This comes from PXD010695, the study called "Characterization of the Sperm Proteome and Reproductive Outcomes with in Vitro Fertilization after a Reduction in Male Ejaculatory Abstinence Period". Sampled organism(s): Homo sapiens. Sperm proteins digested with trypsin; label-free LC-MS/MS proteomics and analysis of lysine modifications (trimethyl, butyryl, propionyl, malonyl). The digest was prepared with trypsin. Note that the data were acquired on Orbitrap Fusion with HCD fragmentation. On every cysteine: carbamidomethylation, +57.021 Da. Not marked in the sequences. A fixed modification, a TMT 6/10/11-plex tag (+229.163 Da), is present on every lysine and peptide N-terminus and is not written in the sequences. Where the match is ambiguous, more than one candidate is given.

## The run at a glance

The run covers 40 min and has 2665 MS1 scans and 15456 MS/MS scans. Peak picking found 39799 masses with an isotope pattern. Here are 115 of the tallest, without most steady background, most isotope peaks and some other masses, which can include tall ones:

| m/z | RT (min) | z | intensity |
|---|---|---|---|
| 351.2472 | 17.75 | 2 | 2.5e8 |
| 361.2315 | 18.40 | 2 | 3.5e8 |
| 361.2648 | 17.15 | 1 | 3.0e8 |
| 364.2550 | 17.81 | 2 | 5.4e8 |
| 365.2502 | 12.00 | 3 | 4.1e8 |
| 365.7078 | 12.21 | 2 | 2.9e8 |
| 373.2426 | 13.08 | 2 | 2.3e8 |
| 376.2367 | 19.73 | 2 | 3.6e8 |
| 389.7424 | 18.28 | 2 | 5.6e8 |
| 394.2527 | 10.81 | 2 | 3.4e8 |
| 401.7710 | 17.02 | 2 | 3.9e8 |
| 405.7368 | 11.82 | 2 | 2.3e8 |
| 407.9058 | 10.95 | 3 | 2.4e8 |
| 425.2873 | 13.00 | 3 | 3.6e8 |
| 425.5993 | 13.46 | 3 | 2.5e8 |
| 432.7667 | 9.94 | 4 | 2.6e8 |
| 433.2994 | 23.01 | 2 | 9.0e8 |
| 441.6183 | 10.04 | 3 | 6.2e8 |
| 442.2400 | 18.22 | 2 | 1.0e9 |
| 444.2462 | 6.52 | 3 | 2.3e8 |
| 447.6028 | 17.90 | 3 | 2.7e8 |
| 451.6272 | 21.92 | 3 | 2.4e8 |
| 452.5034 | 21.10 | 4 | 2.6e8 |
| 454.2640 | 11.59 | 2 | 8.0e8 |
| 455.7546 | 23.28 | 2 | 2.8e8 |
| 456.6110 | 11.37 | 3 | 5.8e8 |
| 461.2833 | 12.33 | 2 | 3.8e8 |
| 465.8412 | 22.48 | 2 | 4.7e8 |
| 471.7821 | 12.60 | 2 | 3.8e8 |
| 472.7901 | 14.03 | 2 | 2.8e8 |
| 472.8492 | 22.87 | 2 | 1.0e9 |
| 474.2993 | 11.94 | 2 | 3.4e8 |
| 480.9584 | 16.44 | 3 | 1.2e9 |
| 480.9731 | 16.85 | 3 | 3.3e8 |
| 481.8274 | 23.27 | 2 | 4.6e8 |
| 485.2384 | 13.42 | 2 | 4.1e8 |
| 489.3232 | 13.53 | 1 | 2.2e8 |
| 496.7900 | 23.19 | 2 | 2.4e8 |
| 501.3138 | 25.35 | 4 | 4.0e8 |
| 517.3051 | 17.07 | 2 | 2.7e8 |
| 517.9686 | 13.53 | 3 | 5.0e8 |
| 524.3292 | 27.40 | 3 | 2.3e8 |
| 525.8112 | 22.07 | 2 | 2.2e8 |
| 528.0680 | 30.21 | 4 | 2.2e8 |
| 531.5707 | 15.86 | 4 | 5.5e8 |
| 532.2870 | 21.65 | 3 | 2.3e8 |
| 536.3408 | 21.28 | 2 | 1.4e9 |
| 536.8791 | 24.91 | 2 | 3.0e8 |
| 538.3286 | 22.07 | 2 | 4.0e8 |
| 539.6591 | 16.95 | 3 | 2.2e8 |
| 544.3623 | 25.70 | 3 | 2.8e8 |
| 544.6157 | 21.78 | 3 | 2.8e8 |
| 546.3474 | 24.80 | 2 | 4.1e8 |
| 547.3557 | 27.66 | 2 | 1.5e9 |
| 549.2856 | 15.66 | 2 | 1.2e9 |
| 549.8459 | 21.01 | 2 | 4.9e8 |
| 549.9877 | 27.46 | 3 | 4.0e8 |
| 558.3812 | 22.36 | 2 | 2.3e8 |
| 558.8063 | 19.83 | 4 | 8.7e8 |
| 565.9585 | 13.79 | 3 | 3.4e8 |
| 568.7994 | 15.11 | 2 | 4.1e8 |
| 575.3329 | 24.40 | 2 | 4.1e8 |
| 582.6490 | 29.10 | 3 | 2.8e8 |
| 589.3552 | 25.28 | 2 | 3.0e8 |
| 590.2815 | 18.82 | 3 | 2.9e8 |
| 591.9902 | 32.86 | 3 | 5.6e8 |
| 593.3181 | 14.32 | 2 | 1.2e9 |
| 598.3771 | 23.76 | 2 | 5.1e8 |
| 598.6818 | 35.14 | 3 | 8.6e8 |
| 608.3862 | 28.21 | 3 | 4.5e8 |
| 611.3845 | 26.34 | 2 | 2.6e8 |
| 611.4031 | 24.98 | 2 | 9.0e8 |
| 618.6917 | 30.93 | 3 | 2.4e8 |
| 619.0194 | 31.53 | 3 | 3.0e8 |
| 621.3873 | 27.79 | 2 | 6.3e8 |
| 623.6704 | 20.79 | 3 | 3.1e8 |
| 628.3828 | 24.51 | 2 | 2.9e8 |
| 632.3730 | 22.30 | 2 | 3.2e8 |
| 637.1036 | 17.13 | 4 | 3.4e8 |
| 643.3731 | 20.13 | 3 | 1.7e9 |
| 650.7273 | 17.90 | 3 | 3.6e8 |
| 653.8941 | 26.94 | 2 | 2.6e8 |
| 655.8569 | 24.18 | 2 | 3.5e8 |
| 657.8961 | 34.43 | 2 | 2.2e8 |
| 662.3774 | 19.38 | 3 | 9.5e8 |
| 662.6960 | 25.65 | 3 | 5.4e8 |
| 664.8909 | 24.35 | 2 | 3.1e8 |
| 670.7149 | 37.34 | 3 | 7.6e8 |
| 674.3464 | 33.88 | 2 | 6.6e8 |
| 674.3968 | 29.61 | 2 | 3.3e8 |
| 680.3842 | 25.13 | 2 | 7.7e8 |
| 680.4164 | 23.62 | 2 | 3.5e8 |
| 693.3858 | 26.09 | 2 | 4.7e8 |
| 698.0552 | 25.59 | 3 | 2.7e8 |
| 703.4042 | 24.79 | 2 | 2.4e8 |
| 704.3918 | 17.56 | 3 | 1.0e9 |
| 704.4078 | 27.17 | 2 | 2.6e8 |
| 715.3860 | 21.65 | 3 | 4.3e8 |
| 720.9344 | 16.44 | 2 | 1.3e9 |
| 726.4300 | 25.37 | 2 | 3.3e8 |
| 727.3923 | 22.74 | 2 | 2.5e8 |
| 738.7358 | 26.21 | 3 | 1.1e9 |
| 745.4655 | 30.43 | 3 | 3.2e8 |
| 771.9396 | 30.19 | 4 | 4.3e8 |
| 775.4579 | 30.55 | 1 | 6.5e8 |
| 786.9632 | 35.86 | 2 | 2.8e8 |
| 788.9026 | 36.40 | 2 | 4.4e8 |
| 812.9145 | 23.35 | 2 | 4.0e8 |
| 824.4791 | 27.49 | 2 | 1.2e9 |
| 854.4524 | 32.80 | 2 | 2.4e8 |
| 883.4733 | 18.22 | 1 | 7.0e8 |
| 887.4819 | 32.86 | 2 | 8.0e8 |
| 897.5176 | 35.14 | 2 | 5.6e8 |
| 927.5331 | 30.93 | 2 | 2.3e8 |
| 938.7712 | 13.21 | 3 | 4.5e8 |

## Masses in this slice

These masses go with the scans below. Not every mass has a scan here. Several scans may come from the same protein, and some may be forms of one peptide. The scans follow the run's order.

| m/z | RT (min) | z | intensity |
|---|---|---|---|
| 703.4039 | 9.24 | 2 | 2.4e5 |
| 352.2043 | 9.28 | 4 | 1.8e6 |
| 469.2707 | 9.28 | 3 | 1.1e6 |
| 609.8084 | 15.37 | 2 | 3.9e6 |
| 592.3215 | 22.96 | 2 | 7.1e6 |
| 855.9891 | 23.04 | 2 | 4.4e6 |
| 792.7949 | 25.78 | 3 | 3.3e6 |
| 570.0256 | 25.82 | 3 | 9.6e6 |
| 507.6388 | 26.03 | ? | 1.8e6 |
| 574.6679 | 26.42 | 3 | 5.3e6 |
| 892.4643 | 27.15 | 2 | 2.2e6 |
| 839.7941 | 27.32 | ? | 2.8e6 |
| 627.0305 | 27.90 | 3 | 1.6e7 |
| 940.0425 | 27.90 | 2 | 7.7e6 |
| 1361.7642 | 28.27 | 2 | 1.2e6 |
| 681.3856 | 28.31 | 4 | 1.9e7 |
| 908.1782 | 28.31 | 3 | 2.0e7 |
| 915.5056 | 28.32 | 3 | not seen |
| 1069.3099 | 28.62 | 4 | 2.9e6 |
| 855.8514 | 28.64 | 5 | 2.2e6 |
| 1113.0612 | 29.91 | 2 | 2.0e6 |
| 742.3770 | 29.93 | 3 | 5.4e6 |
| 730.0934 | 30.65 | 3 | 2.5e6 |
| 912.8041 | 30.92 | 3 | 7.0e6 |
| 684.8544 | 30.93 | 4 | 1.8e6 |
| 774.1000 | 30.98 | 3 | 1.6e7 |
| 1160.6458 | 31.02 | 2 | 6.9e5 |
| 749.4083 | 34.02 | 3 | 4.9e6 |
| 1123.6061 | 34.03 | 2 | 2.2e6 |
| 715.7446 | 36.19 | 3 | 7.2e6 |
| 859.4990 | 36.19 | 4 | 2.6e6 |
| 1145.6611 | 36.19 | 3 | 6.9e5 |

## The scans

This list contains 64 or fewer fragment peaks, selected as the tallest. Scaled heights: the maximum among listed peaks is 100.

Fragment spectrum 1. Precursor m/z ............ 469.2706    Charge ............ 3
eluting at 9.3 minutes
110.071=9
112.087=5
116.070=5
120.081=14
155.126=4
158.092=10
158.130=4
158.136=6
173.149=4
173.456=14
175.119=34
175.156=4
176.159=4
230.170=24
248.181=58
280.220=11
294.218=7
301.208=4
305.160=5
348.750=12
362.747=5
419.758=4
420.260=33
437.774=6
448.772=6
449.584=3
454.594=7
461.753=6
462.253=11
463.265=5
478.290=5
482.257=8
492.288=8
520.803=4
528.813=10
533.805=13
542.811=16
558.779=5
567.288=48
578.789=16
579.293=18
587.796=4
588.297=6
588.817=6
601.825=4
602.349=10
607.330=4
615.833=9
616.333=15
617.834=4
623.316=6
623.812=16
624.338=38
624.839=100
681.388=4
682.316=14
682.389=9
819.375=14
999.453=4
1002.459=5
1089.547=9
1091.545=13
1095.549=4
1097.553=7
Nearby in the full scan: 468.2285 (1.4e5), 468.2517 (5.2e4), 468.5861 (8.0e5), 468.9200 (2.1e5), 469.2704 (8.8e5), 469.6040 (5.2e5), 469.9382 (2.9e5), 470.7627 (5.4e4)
What each peak is:
mz,ion
175.119,y1
567.288,y5
682.316,y6
819.375,y7
294.218,b1 2+
362.747,b2 2+
420.260,b3 2+
448.772,b4 2+
492.288,b5 2+
542.811,b6 2+
158.092,y1-NH3
305.160,y2-NH3
533.805,b6-H2O 2+
463.265,precursor-H2O 3+
110.071,immonium H
112.087,immonium R-NH3
120.081,immonium F
230.170,tag ion
Call: KHDGSTFR
Match confidence: 99%

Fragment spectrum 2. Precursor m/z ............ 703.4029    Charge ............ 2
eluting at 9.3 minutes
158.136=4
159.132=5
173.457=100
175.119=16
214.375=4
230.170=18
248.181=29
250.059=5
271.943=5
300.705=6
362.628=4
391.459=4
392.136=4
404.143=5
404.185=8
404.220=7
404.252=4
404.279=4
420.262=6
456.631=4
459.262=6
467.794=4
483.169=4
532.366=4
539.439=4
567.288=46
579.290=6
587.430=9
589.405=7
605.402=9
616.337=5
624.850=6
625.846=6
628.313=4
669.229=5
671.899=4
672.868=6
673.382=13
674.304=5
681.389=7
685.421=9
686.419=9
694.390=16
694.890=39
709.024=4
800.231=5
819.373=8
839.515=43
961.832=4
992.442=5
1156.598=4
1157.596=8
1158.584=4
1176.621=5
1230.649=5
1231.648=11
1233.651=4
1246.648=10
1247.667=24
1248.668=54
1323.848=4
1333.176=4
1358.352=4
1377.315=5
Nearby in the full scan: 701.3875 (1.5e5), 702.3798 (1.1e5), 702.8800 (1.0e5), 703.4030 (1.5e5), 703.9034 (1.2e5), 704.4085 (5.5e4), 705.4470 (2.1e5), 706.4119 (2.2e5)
The same neutral mass as scan 1, in a different charge state and at about the same time. Shared peaks include that scan's y1, y5 and y7.
What each peak is:
mz,ion
175.119,y1
567.288,y5
819.373,y7
587.430,b1
839.515,b3
694.390,precursor-H2O 2+
694.890,precursor-NH3 2+
230.170,tag ion
Call: KHDGSTFR
Match confidence: 75%

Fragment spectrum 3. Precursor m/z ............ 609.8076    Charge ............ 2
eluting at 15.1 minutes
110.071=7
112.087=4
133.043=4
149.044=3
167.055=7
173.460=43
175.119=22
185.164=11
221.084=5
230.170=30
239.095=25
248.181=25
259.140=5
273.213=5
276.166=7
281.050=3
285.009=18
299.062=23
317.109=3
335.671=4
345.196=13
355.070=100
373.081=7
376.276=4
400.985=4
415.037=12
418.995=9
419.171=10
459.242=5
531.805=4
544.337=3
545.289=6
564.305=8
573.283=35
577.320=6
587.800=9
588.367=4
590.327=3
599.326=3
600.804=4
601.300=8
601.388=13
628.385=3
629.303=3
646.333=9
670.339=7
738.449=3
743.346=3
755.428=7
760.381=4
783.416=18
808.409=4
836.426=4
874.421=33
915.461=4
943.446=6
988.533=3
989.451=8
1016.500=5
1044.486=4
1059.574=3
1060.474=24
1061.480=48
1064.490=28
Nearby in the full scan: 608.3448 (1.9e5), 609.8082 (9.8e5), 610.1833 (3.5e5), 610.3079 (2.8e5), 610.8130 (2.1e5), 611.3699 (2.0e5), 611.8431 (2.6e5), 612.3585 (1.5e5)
What each peak is:
mz,ion
175.119,y1
276.166,y2
646.333,y5
760.381,y6
874.421,y8
345.196,b1
459.242,b3
573.283,b4
670.339,b5
783.416,b6
943.446,b7
1044.486,b8
259.140,y2-NH3
419.171,y3-NH3
629.303,y5-NH3
743.346,y6-NH3
545.289,a4
755.428,a6
915.461,a7
1016.500,a8
600.804,precursor-H2O 2+
601.300,precursor-NH3 2+
112.087,immonium R-NH3
133.043,immonium C(cam)
230.170,tag ion
Call: DGGNPLCTR
Match confidence: 99%

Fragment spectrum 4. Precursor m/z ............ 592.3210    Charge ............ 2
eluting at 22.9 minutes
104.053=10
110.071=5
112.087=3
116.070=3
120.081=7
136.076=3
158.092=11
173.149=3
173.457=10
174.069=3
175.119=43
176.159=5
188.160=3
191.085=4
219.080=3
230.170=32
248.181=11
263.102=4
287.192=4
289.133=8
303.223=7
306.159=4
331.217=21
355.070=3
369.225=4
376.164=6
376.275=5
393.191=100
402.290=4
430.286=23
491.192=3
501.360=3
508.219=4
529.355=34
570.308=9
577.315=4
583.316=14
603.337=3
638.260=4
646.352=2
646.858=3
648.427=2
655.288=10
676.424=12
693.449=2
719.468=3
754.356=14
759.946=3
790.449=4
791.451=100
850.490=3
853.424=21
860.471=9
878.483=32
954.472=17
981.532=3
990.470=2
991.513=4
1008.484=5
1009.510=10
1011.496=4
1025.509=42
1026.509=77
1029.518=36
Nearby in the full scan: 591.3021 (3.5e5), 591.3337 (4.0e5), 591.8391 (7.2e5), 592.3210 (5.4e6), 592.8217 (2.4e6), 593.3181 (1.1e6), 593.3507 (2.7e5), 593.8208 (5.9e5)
What each peak is:
mz,ion
175.119,y1
306.159,y2
393.191,y3
508.219,y4
655.288,y5
754.356,y6
853.424,y7
331.217,b1
430.286,b2
529.355,b3
676.424,b4
791.451,b5
878.483,b6
158.092,y1-NH3
289.133,y2-NH3
376.164,y3-NH3
491.192,y4-NH3
638.260,y5-NH3
860.471,b6-H2O
991.513,b7-H2O
303.223,a1
402.290,a2
501.360,a3
648.427,a4
850.490,a6
583.316,precursor-H2O 2+
191.085,internal SM-CO
219.080,internal SM
263.102,internal FD
104.053,immonium M
112.087,immonium R-NH3
120.081,immonium F
230.170,tag ion
Call: TVVFDSMR
Match confidence: 99%

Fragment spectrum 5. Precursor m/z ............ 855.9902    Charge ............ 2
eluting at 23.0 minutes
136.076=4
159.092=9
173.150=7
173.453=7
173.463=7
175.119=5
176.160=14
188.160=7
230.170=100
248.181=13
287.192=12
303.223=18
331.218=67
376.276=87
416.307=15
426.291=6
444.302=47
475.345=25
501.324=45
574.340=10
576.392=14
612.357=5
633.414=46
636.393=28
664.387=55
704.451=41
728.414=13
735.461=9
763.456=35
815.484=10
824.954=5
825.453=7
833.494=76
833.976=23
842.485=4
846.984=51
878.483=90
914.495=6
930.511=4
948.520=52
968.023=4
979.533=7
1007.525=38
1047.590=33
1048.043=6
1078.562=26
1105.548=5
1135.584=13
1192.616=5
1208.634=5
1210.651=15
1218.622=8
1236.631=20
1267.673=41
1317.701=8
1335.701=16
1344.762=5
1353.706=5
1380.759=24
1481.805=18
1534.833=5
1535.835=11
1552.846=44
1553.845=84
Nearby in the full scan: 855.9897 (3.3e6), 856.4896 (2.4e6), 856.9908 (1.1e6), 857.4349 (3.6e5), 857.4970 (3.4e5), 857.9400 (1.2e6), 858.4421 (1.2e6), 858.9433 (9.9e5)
What each peak is:
mz,ion
376.276,y1
475.345,y2
576.392,y3
633.414,y4
704.451,y5
833.494,y6
948.520,y7
1047.590,y8
1210.651,y9
1267.673,y10
1380.759,y11
331.218,b1
444.302,b2
501.324,b3
664.387,b4
763.456,b5
878.483,b6
1007.525,b7
1078.562,b8
1135.584,b9
1236.631,b10
1335.701,b11
815.484,y6-H2O
930.511,y7-H2O
426.291,b2-H2O
1218.622,b10-H2O
1317.701,b11-H2O
303.223,a1
416.307,a2
636.393,a4
735.461,a5
979.533,a7
1208.634,a10
846.984,precursor-H2O 2+
136.076,immonium Y
230.170,tag ion
Call: TLGYVDEAGTVK
Match confidence: 99%

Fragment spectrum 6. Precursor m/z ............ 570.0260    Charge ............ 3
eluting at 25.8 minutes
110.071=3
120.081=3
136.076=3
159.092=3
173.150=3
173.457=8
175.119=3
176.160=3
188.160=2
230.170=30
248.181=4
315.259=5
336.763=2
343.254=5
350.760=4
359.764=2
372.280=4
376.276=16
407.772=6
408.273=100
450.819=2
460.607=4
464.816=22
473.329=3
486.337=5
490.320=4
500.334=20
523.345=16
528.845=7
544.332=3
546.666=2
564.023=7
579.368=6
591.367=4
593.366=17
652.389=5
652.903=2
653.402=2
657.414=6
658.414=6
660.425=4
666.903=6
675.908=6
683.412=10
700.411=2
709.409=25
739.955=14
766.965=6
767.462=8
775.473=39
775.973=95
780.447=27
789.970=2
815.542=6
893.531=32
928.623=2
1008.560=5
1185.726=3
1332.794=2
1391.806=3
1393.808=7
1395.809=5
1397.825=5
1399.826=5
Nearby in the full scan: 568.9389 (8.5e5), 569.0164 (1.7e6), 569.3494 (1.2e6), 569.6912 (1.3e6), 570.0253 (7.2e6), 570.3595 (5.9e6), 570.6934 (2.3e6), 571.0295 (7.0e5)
What each peak is:
mz,ion
376.276,y1
523.345,y2
652.389,y3
709.409,y4
780.447,y5
893.531,y6
1008.560,y7
683.412,y8 2+
343.254,b1
350.760,b2 2+
815.542,b3
408.273,b3 2+
928.623,b4
464.816,b4 2+
500.334,b5 2+
528.845,b6 2+
1185.726,b7
593.366,b7 2+
1332.794,b8
666.903,b8 2+
315.259,a1
564.023,precursor-H2O 3+
657.414,internal KDIA
120.081,immonium F
230.170,tag ion
Call: LKDIAGEFK
Match confidence: 99%

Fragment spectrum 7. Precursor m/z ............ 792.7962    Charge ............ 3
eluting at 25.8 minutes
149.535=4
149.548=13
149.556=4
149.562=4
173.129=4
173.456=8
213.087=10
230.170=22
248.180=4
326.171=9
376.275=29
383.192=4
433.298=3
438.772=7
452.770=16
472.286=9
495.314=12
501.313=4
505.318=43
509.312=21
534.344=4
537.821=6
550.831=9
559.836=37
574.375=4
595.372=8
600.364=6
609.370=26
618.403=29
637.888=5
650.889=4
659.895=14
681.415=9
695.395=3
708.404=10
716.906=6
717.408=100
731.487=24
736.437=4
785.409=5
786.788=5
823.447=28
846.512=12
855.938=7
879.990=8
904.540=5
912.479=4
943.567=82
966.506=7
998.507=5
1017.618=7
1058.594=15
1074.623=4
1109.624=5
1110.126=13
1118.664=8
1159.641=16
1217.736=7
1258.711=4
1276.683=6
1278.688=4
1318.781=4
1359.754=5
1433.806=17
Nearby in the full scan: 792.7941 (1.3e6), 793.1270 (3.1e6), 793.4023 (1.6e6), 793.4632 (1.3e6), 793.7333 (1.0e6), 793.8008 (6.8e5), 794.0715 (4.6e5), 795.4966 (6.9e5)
What each peak is:
mz,ion
376.275,y1
505.318,y2
618.403,y3
731.487,y4
846.512,y5
943.567,y6
472.286,y6 2+
1058.594,y7
1159.641,y8
1258.711,y9
1359.754,y10
904.540,b4
452.770,b4 2+
1017.618,b5
509.312,b5 2+
1118.664,b6
559.836,b6 2+
1217.736,b7
609.370,b7 2+
1318.781,b8
659.895,b8 2+
1433.806,b9
717.408,b9 2+
823.447,b11 2+
879.990,b12 2+
550.831,b6-H2O 2+
600.364,b7-H2O 2+
650.889,b8-H2O 2+
708.404,b9-H2O 2+
786.788,precursor-H2O 3+
213.087,internal DP
326.171,internal PDL
230.170,tag ion
Call: EKGMITVTDPDLIEK
Match confidence: 98%

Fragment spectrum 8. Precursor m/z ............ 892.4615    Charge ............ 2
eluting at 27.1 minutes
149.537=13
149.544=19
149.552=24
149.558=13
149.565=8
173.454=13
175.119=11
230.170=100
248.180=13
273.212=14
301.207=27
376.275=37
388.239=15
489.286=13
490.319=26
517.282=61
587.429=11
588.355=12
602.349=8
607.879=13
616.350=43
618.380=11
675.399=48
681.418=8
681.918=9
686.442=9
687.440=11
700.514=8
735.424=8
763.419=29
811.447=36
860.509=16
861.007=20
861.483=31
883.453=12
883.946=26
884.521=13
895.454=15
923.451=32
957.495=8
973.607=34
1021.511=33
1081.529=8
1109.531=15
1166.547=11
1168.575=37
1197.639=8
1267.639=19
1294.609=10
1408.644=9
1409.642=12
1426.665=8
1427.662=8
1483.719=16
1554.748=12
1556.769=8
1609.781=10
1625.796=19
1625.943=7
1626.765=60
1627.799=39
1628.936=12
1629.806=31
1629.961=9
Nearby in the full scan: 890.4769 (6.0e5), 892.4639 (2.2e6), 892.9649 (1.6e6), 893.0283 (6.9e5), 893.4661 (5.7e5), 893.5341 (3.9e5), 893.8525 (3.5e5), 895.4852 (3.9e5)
What each peak is:
mz,ion
376.275,y1
490.319,y2
618.380,y3
675.399,y4
861.483,y5
1021.511,y6
1168.575,y7
1267.639,y8
1483.719,y10
301.207,b1
388.239,b2
517.282,b3
616.350,b4
763.419,b5
923.451,b6
1109.531,b7
1166.547,b8
1294.609,b9
1408.644,b10
273.212,a1
489.286,a3
588.355,a4
735.424,a5
895.454,a6
1081.529,a7
883.453,precursor-H2O 2+
883.946,precursor-NH3 2+
230.170,tag ion
1409.642,b10 M+1
Call: ASEVFCWGQNK
Match confidence: 99%

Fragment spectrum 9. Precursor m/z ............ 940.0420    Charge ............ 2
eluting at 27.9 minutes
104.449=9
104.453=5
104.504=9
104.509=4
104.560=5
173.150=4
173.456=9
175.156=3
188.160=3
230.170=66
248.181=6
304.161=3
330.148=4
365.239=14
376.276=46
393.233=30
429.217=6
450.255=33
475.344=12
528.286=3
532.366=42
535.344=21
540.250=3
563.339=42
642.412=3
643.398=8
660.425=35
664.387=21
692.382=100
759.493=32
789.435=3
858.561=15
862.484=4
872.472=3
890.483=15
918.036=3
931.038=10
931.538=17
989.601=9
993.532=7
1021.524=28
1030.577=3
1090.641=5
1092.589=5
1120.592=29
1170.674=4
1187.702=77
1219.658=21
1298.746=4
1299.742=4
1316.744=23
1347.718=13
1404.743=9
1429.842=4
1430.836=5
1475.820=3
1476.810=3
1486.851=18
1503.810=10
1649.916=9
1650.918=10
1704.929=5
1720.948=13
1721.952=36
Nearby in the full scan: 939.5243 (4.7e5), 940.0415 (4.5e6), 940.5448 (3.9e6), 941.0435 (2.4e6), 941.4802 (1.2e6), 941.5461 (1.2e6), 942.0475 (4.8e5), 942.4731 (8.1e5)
What each peak is:
mz,ion
376.276,y1
475.344,y2
532.366,y3
660.425,y4
759.493,y5
858.561,y6
989.601,y7
1090.641,y8
1187.702,y9
1316.744,y10
1429.842,y11
1486.851,y12
393.233,b1
450.255,b2
563.339,b3
692.382,b4
789.435,b5
890.483,b6
1021.524,b7
1120.592,b8
1219.658,b9
1347.718,b10
1404.743,b11
1503.810,b12
642.412,y4-H2O
643.398,y4-NH3
1170.674,y9-NH3
1298.746,y10-H2O
872.472,b6-H2O
365.239,a1
535.344,a3
664.387,a4
862.484,a6
993.532,a7
1475.820,a12
931.038,precursor-H2O 2+
330.148,internal PTM
429.217,internal PTMV
528.286,internal PTMVV
230.170,tag ion
931.538,precursor-H2O 2+ M+1
1299.742,y10-H2O M+1
1430.836,y11 M+1
Call: YGIEPTMVVQGVK
Match confidence: 99%

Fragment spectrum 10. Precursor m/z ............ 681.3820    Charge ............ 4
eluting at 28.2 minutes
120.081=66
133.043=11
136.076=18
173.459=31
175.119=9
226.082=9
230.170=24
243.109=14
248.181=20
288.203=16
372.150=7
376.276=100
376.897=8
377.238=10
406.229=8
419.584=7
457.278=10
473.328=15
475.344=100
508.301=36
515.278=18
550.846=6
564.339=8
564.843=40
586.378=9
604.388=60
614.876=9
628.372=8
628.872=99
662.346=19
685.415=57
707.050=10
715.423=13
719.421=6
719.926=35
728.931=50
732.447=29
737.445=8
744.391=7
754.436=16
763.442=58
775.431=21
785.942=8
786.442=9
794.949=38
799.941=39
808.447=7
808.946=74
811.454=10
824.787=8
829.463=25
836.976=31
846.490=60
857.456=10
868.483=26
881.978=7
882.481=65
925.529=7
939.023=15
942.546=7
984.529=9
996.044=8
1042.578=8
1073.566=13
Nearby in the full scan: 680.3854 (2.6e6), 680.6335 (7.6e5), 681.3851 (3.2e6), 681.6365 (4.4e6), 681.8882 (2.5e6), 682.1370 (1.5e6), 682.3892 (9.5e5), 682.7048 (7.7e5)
What each peak is:
mz,ion
376.276,y1
475.344,y2
604.388,y3
732.447,y4
846.490,y5
508.301,b5 2+
564.843,b6 2+
628.872,b7 2+
685.415,b8 2+
728.931,b9 2+
808.946,b10 2+
882.481,b11 2+
939.023,b12 2+
996.044,b13 2+
586.378,y3-H2O
715.423,y4-NH3
829.463,y5-NH3
942.546,y6-NH3
719.926,b9-H2O 2+
799.941,b10-H2O 2+
243.109,internal NQ
372.150,internal ENQ
120.081,immonium F
133.043,immonium C(cam)
230.170,tag ion
Call: GKENQLQLSCFINQEVK
Match confidence: 99%

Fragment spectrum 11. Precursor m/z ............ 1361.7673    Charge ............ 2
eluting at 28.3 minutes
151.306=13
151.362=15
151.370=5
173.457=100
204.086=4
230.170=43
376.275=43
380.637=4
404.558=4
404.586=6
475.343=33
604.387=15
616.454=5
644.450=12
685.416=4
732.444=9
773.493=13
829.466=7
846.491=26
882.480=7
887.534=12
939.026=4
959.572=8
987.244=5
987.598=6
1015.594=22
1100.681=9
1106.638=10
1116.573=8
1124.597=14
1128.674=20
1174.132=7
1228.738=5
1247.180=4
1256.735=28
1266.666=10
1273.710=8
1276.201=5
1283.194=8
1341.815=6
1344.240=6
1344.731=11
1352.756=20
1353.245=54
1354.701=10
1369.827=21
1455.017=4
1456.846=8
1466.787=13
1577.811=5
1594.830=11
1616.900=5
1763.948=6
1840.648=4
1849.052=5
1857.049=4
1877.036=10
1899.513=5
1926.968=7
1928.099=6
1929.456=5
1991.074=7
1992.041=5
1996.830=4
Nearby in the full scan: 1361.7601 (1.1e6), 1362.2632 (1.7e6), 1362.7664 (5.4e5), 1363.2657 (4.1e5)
The same neutral mass as scan 10, in a different charge state and at about the same time. Shared peaks include scan 10's b8 2+, b11 2+, b12 2+, y1, y2, y3, y4 and y5.
What each peak is:
mz,ion
376.275,y1
475.343,y2
604.387,y3
732.444,y4
846.491,y5
959.572,y6
1106.638,y7
1266.666,y8
1466.787,y10
1594.830,y11
644.450,b2
773.493,b3
887.534,b4
1015.594,b5
1128.674,b6
1256.735,b7
1369.827,b8
685.416,b8 2+
1456.846,b9
1616.900,b10
1763.948,b11
882.480,b11 2+
1877.036,b12
939.026,b12 2+
1991.074,b13
1124.597,b15 2+
1174.132,b16 2+
829.466,y5-NH3
1577.811,y11-NH3
616.454,a2
987.598,a5
1100.681,a6
1228.738,a7
1849.052,a12
1352.756,precursor-H2O 2+
1353.245,precursor-NH3 2+
230.170,tag ion
Call: GKENQLQLSCFINQEVK
Match confidence: 99%

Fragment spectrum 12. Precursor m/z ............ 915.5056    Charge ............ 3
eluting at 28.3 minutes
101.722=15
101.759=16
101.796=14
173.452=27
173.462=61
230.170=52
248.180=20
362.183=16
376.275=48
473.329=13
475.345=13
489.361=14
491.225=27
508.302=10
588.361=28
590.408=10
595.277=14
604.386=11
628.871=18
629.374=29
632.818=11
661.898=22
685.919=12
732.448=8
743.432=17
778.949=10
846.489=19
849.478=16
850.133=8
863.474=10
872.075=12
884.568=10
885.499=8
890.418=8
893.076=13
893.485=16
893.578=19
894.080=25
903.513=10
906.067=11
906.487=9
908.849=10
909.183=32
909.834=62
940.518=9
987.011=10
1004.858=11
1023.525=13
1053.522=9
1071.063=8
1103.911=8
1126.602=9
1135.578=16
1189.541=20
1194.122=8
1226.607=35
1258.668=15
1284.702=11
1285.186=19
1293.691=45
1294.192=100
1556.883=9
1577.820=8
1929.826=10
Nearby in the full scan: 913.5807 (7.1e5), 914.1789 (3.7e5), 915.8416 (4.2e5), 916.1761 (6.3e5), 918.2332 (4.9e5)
What each peak is: -
Call: unassigned

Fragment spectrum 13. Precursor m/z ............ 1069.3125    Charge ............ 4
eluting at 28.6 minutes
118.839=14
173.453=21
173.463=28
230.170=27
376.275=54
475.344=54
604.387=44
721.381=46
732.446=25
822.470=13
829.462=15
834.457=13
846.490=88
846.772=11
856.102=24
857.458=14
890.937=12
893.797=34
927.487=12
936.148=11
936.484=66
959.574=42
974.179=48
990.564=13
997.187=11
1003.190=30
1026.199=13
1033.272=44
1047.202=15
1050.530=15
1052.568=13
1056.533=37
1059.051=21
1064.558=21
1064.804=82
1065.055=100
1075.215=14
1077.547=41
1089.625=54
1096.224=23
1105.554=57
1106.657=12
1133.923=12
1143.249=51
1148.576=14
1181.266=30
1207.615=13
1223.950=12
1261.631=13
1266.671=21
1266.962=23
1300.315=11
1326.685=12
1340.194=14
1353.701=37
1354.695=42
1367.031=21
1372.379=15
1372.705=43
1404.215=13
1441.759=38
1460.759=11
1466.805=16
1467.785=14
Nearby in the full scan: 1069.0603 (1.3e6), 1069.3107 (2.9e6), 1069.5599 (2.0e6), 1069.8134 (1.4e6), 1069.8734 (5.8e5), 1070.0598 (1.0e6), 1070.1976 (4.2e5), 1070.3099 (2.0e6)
What each peak is:
mz,ion
376.275,y1
475.344,y2
604.387,y3
732.446,y4
846.490,y5
959.574,y6
1266.671,y8
1353.701,y9
890.937,b11 2+
856.102,b16 3+
1340.194,b17 2+
893.797,b17 3+
1404.215,b18 2+
936.484,b18 3+
1460.759,b19 2+
974.179,b19 3+
1003.190,b20 3+
1056.533,b21 3+
1105.554,b22 3+
1143.249,b23 3+
1181.266,b24 3+
1223.950,b25 3+
1266.962,b26 3+
829.462,y5-NH3
1064.558,precursor-H2O 4+
1064.804,precursor-NH3 4+
230.170,tag ion
1065.055,precursor-NH3 4+ M+1
1354.695,y9 M+1
Call: CTESEEEEVTKGKENQLQLSCFINQEVK via the M+1 peak
Match confidence: 90%

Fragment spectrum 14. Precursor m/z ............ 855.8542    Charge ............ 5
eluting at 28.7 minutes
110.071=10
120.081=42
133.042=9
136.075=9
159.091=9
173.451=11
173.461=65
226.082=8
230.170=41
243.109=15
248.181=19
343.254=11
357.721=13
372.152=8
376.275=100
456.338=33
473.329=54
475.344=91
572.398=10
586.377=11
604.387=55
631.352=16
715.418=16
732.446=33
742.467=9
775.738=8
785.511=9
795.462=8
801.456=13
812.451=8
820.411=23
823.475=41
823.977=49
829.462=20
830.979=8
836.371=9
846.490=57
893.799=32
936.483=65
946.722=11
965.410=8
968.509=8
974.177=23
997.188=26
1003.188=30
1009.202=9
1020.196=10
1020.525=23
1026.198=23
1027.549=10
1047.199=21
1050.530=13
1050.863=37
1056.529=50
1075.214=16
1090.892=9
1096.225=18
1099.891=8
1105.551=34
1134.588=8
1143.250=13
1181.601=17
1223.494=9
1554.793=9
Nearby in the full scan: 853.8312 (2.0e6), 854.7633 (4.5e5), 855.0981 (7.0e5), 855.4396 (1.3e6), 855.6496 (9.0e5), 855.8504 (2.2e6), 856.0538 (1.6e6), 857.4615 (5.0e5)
What each peak is:
mz,ion
376.275,y1
475.344,y2
604.387,y3
732.446,y4
846.490,y5
836.371,b5
965.410,b6
1223.494,b8
893.799,b17 3+
936.483,b18 3+
974.177,b19 3+
1003.188,b20 3+
1056.529,b21 3+
1105.551,b22 3+
1143.250,b23 3+
586.377,y3-H2O
715.418,y4-NH3
357.721,y4-H2O 2+
829.462,y5-NH3
243.109,internal NQ
372.152,internal ENQ
120.081,immonium F
133.042,immonium C(cam)
230.170,tag ion
Call: CTESEEEEVTKGKENQLQLSCFINQEVK via the M+2 peak
Match confidence: 90%

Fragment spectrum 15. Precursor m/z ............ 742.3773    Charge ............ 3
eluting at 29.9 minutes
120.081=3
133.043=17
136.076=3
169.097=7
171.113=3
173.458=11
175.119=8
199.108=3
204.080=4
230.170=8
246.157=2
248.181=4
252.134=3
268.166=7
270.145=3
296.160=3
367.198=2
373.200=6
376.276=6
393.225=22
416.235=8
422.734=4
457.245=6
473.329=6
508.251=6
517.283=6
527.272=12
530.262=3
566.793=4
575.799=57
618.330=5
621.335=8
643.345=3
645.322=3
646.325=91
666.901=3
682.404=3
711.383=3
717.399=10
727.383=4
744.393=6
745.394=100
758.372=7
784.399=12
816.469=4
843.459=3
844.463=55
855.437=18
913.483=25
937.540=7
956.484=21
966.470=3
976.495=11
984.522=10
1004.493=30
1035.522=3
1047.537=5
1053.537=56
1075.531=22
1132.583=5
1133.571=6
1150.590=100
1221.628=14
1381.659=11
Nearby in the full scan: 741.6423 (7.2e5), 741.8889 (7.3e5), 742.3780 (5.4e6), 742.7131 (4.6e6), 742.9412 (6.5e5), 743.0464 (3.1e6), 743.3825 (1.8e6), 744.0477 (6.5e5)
What each peak is:
mz,ion
175.119,y1
246.157,y2
393.225,y3
508.251,y4
621.335,y5
784.399,y6
855.437,y7
956.484,y8
1053.537,y9
527.272,y9 2+
1150.590,y10
575.799,y10 2+
1221.628,y11
1381.659,y12
416.235,b2
517.283,b3
646.325,b4
745.394,b5
844.463,b6
1004.493,b7
1075.531,b8
1035.522,y9-H2O
1132.583,y10-H2O
1133.571,y10-NH3
566.793,y10-H2O 2+
727.383,b5-H2O
618.330,a4
717.399,a5
816.469,a6
976.495,a7
1047.537,a8
169.097,internal AP
171.113,internal PT-CO
199.108,internal PT
252.134,internal PTA-H2O
270.145,internal PTA
296.160,internal PPT
367.198,internal APPT
530.262,internal PPTAY
643.345,internal PPTAYI
120.081,immonium F
133.043,immonium C(cam)
136.076,immonium Y
230.170,tag ion
Call: ADTEVVCAPPTAYIDFAR
Match confidence: 99%

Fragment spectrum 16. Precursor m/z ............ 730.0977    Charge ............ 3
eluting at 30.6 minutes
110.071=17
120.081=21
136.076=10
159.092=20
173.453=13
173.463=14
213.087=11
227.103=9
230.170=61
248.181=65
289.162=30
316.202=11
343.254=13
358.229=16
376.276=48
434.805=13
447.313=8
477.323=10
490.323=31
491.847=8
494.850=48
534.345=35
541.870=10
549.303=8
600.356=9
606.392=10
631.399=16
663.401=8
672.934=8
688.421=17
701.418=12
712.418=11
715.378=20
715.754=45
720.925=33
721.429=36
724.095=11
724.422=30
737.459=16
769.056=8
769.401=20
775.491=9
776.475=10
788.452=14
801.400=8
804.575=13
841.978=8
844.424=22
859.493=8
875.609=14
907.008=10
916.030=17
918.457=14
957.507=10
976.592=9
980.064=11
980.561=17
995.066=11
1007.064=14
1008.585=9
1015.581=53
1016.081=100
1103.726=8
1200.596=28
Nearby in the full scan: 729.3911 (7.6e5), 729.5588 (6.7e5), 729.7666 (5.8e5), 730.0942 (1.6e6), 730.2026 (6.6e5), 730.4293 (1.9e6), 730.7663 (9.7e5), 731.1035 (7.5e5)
What each peak is:
mz,ion
376.276,y1
804.575,y3
875.609,y4
494.850,y5 2+
1103.726,y6
672.934,y8 2+
737.459,y9 2+
859.493,y11 2+
916.030,y12 2+
358.229,b1
600.356,b3
715.378,b4
844.424,b5
957.507,b6
1200.596,b8
907.008,b12 2+
724.095,precursor-H2O 3+
724.422,precursor-NH3 3+
230.170,tag ion
Call: QLEDELQDLAAKK
Match confidence: 99%

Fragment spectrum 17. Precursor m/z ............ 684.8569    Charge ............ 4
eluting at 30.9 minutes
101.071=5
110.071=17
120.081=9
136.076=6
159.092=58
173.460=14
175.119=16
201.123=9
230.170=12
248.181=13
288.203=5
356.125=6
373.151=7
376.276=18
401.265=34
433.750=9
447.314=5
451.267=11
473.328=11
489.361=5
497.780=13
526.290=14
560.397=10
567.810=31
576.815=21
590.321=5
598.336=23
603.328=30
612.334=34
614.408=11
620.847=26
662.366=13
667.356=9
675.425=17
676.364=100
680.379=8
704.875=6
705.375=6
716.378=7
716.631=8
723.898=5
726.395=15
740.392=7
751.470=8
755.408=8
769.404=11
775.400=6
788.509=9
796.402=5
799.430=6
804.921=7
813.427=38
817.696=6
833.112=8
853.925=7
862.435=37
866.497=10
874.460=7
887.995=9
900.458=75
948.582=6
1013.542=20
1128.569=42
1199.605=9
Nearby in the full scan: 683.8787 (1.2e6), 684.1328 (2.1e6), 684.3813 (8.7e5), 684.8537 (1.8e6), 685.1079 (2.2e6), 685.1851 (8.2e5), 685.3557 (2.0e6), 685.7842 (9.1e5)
What each peak is:
mz,ion
175.119,y1
288.203,y2
451.267,y3
598.336,y4
726.395,y5
813.427,y6
900.458,y7
1013.542,y8
1128.569,y9
1199.605,y10
614.408,b4
751.470,b5
866.497,b6
433.750,b6 2+
497.780,b7 2+
526.290,b8 2+
576.815,b9 2+
612.334,b10 2+
676.364,b11 2+
769.404,b12 2+
804.921,b13 2+
862.435,b14 2+
796.402,y6-NH3
567.810,b9-H2O 2+
603.328,b10-H2O 2+
667.356,b11-H2O 2+
853.925,b14-NH3 2+
473.328,a3
201.123,internal VT
373.151,internal WAD
101.071,immonium Q
110.071,immonium H
120.081,immonium F
136.076,immonium Y
159.092,immonium W
230.170,tag ion
Call: AVTLHDQGTAQWADLSSQFYLR
Match confidence: 99%

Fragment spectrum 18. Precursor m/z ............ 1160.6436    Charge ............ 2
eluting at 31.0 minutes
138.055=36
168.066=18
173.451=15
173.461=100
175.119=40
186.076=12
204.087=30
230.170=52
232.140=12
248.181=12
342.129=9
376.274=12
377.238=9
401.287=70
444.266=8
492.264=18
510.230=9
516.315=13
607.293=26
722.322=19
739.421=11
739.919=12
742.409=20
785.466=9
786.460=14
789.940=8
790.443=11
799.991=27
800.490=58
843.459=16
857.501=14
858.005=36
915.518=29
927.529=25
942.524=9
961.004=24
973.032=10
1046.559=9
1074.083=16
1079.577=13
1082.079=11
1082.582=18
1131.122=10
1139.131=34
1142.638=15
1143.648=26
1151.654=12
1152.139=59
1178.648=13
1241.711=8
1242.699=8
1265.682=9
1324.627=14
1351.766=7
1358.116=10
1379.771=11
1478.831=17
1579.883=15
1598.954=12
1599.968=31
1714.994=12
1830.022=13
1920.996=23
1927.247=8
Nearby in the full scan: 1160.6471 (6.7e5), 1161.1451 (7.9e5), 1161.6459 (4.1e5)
What each peak is:
mz,ion
175.119,y1
401.287,y3
516.315,y4
742.409,y6
843.459,y7
942.524,y8
1142.638,y10
1241.711,y11
1598.954,y12
799.991,y12 2+
857.501,y13 2+
377.238,b1
492.264,b2
607.293,b3
722.322,b4
1079.577,b5
1178.648,b6
1265.682,b7
739.421,b9 2+
789.940,b10 2+
1152.139,precursor-NH3 2+
342.129,internal PED
230.170,tag ion
739.919,b9 2+ M+1
790.443,b10 2+ M+1
Call: FDDDKVSIVTPEDILR
Match confidence: 99%

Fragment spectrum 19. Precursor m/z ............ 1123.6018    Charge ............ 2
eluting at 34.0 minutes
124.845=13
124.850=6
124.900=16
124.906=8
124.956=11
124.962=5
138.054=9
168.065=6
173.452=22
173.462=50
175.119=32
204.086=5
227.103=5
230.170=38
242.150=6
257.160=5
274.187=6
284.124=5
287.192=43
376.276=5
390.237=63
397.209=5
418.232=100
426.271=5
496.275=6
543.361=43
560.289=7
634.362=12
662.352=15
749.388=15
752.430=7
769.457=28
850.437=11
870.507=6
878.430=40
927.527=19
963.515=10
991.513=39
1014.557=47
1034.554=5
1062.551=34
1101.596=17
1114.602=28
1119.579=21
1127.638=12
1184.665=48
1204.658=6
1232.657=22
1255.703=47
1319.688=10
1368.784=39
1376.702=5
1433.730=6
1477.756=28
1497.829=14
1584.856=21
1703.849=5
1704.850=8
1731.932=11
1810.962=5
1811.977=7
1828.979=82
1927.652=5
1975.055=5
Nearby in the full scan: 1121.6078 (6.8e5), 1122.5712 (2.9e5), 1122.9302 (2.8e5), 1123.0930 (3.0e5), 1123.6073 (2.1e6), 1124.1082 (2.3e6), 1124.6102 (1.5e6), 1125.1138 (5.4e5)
What each peak is:
mz,ion
175.119,y1
274.187,y2
543.361,y5
769.457,y7
870.507,y8
927.527,y9
1014.557,y10
1127.638,y11
1184.665,y12
1255.703,y13
1368.784,y14
1497.829,y15
1584.856,y16
1731.932,y17
1828.979,y18
287.192,b1
418.232,b2
662.352,b4
749.388,b5
878.430,b6
991.513,b7
1062.551,b8
1119.579,b9
1232.657,b10
1319.688,b11
1376.702,b12
1477.756,b13
1703.849,b15
257.160,y2-NH3
752.430,y7-NH3
1810.962,y18-H2O
390.237,a2
634.362,a4
850.437,a6
963.515,a7
1034.554,a8
1204.658,a10
1114.602,precursor-H2O 2+
227.103,internal PE
242.150,internal LAG
284.124,internal PEG
397.209,internal PEGL
496.275,internal PEGLV
230.170,tag ion
1704.850,b15 M+1
1811.977,y18-H2O M+1
Call: GMPFSELAGLSGTPEGLVVR
Match confidence: 99%

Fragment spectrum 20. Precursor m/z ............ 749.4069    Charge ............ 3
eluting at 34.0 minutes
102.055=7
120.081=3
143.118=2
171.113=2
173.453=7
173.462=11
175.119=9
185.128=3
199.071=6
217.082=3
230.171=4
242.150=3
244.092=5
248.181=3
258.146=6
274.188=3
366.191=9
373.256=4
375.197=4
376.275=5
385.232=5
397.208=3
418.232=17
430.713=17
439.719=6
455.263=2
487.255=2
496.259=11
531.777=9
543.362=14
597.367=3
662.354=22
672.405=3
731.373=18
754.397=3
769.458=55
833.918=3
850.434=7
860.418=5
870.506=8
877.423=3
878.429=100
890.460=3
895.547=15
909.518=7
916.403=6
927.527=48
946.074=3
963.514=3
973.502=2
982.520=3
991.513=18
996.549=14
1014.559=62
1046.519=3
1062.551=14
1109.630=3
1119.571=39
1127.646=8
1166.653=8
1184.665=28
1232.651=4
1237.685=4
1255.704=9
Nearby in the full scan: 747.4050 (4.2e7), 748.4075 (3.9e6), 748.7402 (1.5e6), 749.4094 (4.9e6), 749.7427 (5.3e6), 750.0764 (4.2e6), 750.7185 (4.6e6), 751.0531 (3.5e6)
Same neutral mass as scan 19, in a different charge state and at about the same time. Shared peaks include that scan's y5, y7, y8, y9, y10, y11, y12 and y13.
What each peak is:
mz,ion
175.119,y1
274.188,y2
373.256,y3
543.362,y5
672.405,y6
769.458,y7
385.232,y7 2+
870.506,y8
927.527,y9
1014.559,y10
1127.646,y11
1184.665,y12
1255.704,y13
418.232,b2
662.354,b4
878.429,b6
991.513,b7
1062.551,b8
1119.571,b9
1232.651,b10
909.518,y9-H2O
455.263,y9-H2O 2+
996.549,y10-H2O
1109.630,y11-H2O
1166.653,y12-H2O
1237.685,y13-H2O
731.373,b5-H2O
860.418,b6-H2O
973.502,b7-H2O
850.434,a6
963.514,a7
143.118,internal GL-CO
171.113,internal GL
185.128,internal LA
199.071,internal SE-H2O
217.082,internal SE
242.150,internal LAG
258.146,internal GLS
397.208,internal PEGL
102.055,immonium E
120.081,immonium F
230.171,tag ion
Call: GMPFSELAGLSGTPEGLVVR
Match confidence: 99%

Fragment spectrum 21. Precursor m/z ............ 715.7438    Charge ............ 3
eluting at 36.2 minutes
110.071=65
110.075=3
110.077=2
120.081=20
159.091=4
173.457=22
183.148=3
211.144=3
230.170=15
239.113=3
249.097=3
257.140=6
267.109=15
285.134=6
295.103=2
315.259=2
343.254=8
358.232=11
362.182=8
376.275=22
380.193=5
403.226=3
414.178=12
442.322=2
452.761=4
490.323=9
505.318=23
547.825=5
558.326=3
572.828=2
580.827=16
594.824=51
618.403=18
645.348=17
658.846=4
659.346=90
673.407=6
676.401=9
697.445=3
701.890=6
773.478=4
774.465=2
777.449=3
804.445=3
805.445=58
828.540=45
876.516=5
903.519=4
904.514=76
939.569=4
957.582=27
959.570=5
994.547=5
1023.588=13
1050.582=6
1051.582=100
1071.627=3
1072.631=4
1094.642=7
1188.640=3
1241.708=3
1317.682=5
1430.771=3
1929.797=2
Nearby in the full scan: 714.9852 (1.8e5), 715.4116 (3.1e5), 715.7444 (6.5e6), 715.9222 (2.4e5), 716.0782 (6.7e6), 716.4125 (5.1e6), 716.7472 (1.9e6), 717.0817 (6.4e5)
What each peak is:
mz,ion
376.275,y1
505.318,y2
618.403,y3
358.232,y4 2+
828.540,y5
957.582,y6
1094.642,y7
547.825,y7 2+
1241.708,y8
343.254,b1
490.323,b2
676.401,b3
805.445,b4
904.514,b5
1051.582,b6
1188.640,b7
594.824,b7 2+
1317.682,b8
659.346,b8 2+
1430.771,b9
697.445,y4-H2O
939.569,y6-H2O
315.259,a1
777.449,a4
876.516,a5
1023.588,a6
183.148,internal LP-CO
211.144,internal LP
239.113,internal HE-CO
249.097,internal HE-H2O
257.140,internal FH-CO
267.109,internal HE
285.134,internal FH
362.182,internal HEL-H2O
380.193,internal HEL
414.178,internal FHE
110.071,immonium H
120.081,immonium F
159.091,immonium W
230.170,tag ion
Call: IFWEVFHELPLEK
Match confidence: 99%

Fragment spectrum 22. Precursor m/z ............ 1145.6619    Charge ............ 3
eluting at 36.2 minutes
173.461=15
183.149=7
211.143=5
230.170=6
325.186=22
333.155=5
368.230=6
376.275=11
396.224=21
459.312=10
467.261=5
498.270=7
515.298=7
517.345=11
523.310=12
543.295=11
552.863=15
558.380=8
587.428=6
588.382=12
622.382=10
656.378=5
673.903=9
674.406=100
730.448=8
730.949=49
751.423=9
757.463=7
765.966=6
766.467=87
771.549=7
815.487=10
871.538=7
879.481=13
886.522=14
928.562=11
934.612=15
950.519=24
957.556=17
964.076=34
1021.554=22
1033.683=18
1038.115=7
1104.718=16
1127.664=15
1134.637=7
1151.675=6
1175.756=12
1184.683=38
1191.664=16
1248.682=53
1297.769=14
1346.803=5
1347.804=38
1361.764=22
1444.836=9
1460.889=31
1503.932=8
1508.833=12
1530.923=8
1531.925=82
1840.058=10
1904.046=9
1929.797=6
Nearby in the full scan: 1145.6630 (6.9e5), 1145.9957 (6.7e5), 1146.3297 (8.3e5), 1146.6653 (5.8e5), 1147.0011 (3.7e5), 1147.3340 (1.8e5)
What each peak is:
mz,ion
376.275,y1
523.310,y2
622.382,y3
751.423,y4
879.481,y5
950.519,y6
1021.554,y7
1134.637,y8
1191.664,y9
1248.682,y10
1361.764,y11
1508.833,y12
1904.046,y16
587.428,b1
771.549,b3
934.612,b4
1033.683,b5
517.345,b5 2+
1104.718,b6
552.863,b6 2+
1175.756,b7
588.382,b7 2+
1347.804,b9
674.406,b9 2+
1460.889,b10
730.949,b10 2+
1531.925,b11
766.467,b11 2+
871.538,b13 2+
928.562,b14 2+
964.076,b15 2+
459.312,y2-CH4SO
558.380,y3-CH4SO
815.487,y5-CH4SO
886.522,y6-CH4SO
957.556,y7-CH4SO
1127.664,y9-CH4SO
1184.683,y10-CH4SO
1297.769,y11-CH4SO
1444.836,y12-CH4SO
1840.058,y16-CH4SO
757.463,b11-H2O 2+
1503.932,a11
183.149,internal PI-CO
211.143,internal PI
325.186,internal PIN
333.155,internal NAF
396.224,internal APIN
543.295,internal PINAF
656.378,internal PINAFI
230.170,tag ion
Call: KLAYVAAGDLAPINAFIGGLAAQEVM[Oxidation]K
Match confidence: 99%

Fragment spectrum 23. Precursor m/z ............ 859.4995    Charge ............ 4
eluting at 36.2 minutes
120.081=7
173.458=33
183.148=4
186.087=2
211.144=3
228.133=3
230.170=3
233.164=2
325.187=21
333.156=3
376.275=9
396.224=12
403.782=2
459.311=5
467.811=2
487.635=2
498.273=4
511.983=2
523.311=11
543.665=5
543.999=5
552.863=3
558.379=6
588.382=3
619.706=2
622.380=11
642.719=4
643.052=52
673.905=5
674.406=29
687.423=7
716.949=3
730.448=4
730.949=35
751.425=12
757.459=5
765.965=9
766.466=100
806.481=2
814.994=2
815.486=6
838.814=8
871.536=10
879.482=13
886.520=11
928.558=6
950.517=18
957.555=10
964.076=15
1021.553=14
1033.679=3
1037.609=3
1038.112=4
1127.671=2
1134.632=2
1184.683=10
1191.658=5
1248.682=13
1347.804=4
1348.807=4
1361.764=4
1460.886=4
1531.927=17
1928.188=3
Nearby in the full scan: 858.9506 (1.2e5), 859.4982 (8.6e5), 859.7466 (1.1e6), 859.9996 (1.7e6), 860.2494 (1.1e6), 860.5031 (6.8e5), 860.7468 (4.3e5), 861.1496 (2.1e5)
The same neutral mass as scan 22, at another charge and at about the same time. The peaks in common include that scan's y4, y5, y6, y7, y8, y9, y10 and y11.
What each peak is:
mz,ion
376.275,y1
523.311,y2
622.380,y3
751.425,y4
879.482,y5
950.517,y6
1021.553,y7
1134.632,y8
1191.658,y9
1248.682,y10
1361.764,y11
467.811,b4 2+
1033.679,b5
552.863,b6 2+
588.382,b7 2+
1347.804,b9
674.406,b9 2+
1460.886,b10
730.949,b10 2+
1531.927,b11
766.466,b11 2+
814.994,b12 2+
871.536,b13 2+
928.558,b14 2+
964.076,b15 2+
1037.609,b16 2+
459.311,y2-CH4SO
558.379,y3-CH4SO
687.423,y4-CH4SO
815.486,y5-CH4SO
886.520,y6-CH4SO
957.555,y7-CH4SO
1184.683,y10-CH4SO
757.459,b11-H2O 2+
806.481,b12-NH3 2+
183.148,internal PI-CO
186.087,internal NA
211.144,internal PI
228.133,internal IN
325.187,internal PIN
333.156,internal NAF
396.224,internal APIN
120.081,immonium F
230.170,tag ion
1038.112,b16 2+ M+1
1348.807,b9 M+1
Call: KLAYVAAGDLAPINAFIGGLAAQEVM[Oxidation]K
Match confidence: 99%

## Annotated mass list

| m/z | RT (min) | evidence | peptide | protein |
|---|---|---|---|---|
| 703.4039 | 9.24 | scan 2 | KHDGSTFR (uncertain) | SKIC2, if the peptide is right |
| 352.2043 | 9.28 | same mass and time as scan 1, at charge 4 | KHDGSTFR | SKIC2 |
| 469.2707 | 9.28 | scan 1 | KHDGSTFR | SKIC2 |
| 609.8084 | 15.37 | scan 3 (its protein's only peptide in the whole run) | DGGNPLCTR | VPS11 (rests on one peptide) |
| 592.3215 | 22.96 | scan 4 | TVVFDSMR | SKIC2 |
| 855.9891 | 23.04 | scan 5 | TLGYVDEAGTVK | SKIC2 |
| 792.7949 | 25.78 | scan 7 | EKGMITVTDPDLIEK | UBA6 |
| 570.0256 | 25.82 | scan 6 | LKDIAGEFK | ATL3 |
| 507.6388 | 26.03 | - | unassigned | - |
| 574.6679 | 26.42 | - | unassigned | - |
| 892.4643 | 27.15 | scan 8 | ASEVFCWGQNK | HERC4 |
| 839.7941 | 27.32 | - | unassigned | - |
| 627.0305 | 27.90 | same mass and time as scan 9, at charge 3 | YGIEPTMVVQGVK | UBA6 |
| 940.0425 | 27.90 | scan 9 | YGIEPTMVVQGVK | UBA6 |
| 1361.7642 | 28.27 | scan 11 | GKENQLQLSCFINQEVK | USP14 |
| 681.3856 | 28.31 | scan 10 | GKENQLQLSCFINQEVK | USP14 |
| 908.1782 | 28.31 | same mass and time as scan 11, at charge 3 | GKENQLQLSCFINQEVK | USP14 |
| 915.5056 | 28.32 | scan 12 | unassigned | - |
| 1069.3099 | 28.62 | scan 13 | CTESEEEEVTKGKENQLQLSCFINQEVK via the M+1 peak | USP14 |
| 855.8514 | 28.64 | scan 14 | CTESEEEEVTKGKENQLQLSCFINQEVK via the M+2 peak | USP14 |
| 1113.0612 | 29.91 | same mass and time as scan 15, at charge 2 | ADTEVVCAPPTAYIDFAR | TPI1 |
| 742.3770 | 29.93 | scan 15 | ADTEVVCAPPTAYIDFAR | TPI1 |
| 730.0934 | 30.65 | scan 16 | QLEDELQDLAAKK | CDC42BPB |
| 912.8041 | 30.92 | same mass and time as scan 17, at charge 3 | AVTLHDQGTAQWADLSSQFYLR | UBA1 |
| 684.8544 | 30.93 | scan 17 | AVTLHDQGTAQWADLSSQFYLR | UBA1 |
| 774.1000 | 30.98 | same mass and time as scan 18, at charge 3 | FDDDKVSIVTPEDILR | USP14 |
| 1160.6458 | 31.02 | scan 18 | FDDDKVSIVTPEDILR | USP14 |
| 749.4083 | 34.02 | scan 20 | GMPFSELAGLSGTPEGLVVR | SKIC2 |
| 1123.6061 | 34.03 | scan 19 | GMPFSELAGLSGTPEGLVVR | SKIC2 |
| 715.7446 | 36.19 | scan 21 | IFWEVFHELPLEK | HERC4 |
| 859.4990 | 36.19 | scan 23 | KLAYVAAGDLAPINAFIGGLAAQEVM[Oxidation]K | UBA1 |
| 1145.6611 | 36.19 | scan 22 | KLAYVAAGDLAPINAFIGGLAAQEVM[Oxidation]K | UBA1 |

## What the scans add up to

- Scans 1, 4, 5, 19 and 20: 4 peptides of Superkiller complex protein 2 (SKIC2, Q15477). These scans cover residues 675-690, 1064-1075 and 1179-1198 of its 1246 residues. Scan 2 may belong here too.
- Scans 7 and 9: 2 peptides of Ubiquitin-like modifier-activating enzyme 6 (UBA6, A0AVT1). These scans cover residues 489-503 and 979-991 of its 1052 residues.
- Scans 8 and 21: 2 peptides of Probable E3 ubiquitin-protein ligase HERC4 (HERC4, Q5GLZ8). These scans cover residues 155-165 and 971-983 of its 1057 residues.
- Scans 10, 11, 13, 14 and 18: 3 peptides of Ubiquitin carboxyl-terminal hydrolase 14 (USP14, P54578). These scans cover residues 257-284 and 450-465 of its 494 residues.
- Scans 17, 22 and 23: 2 peptides of Ubiquitin-like modifier-activating enzyme 1 (UBA1, P22314). These scans cover residues 98-119 and 385-411 of its 1058 residues.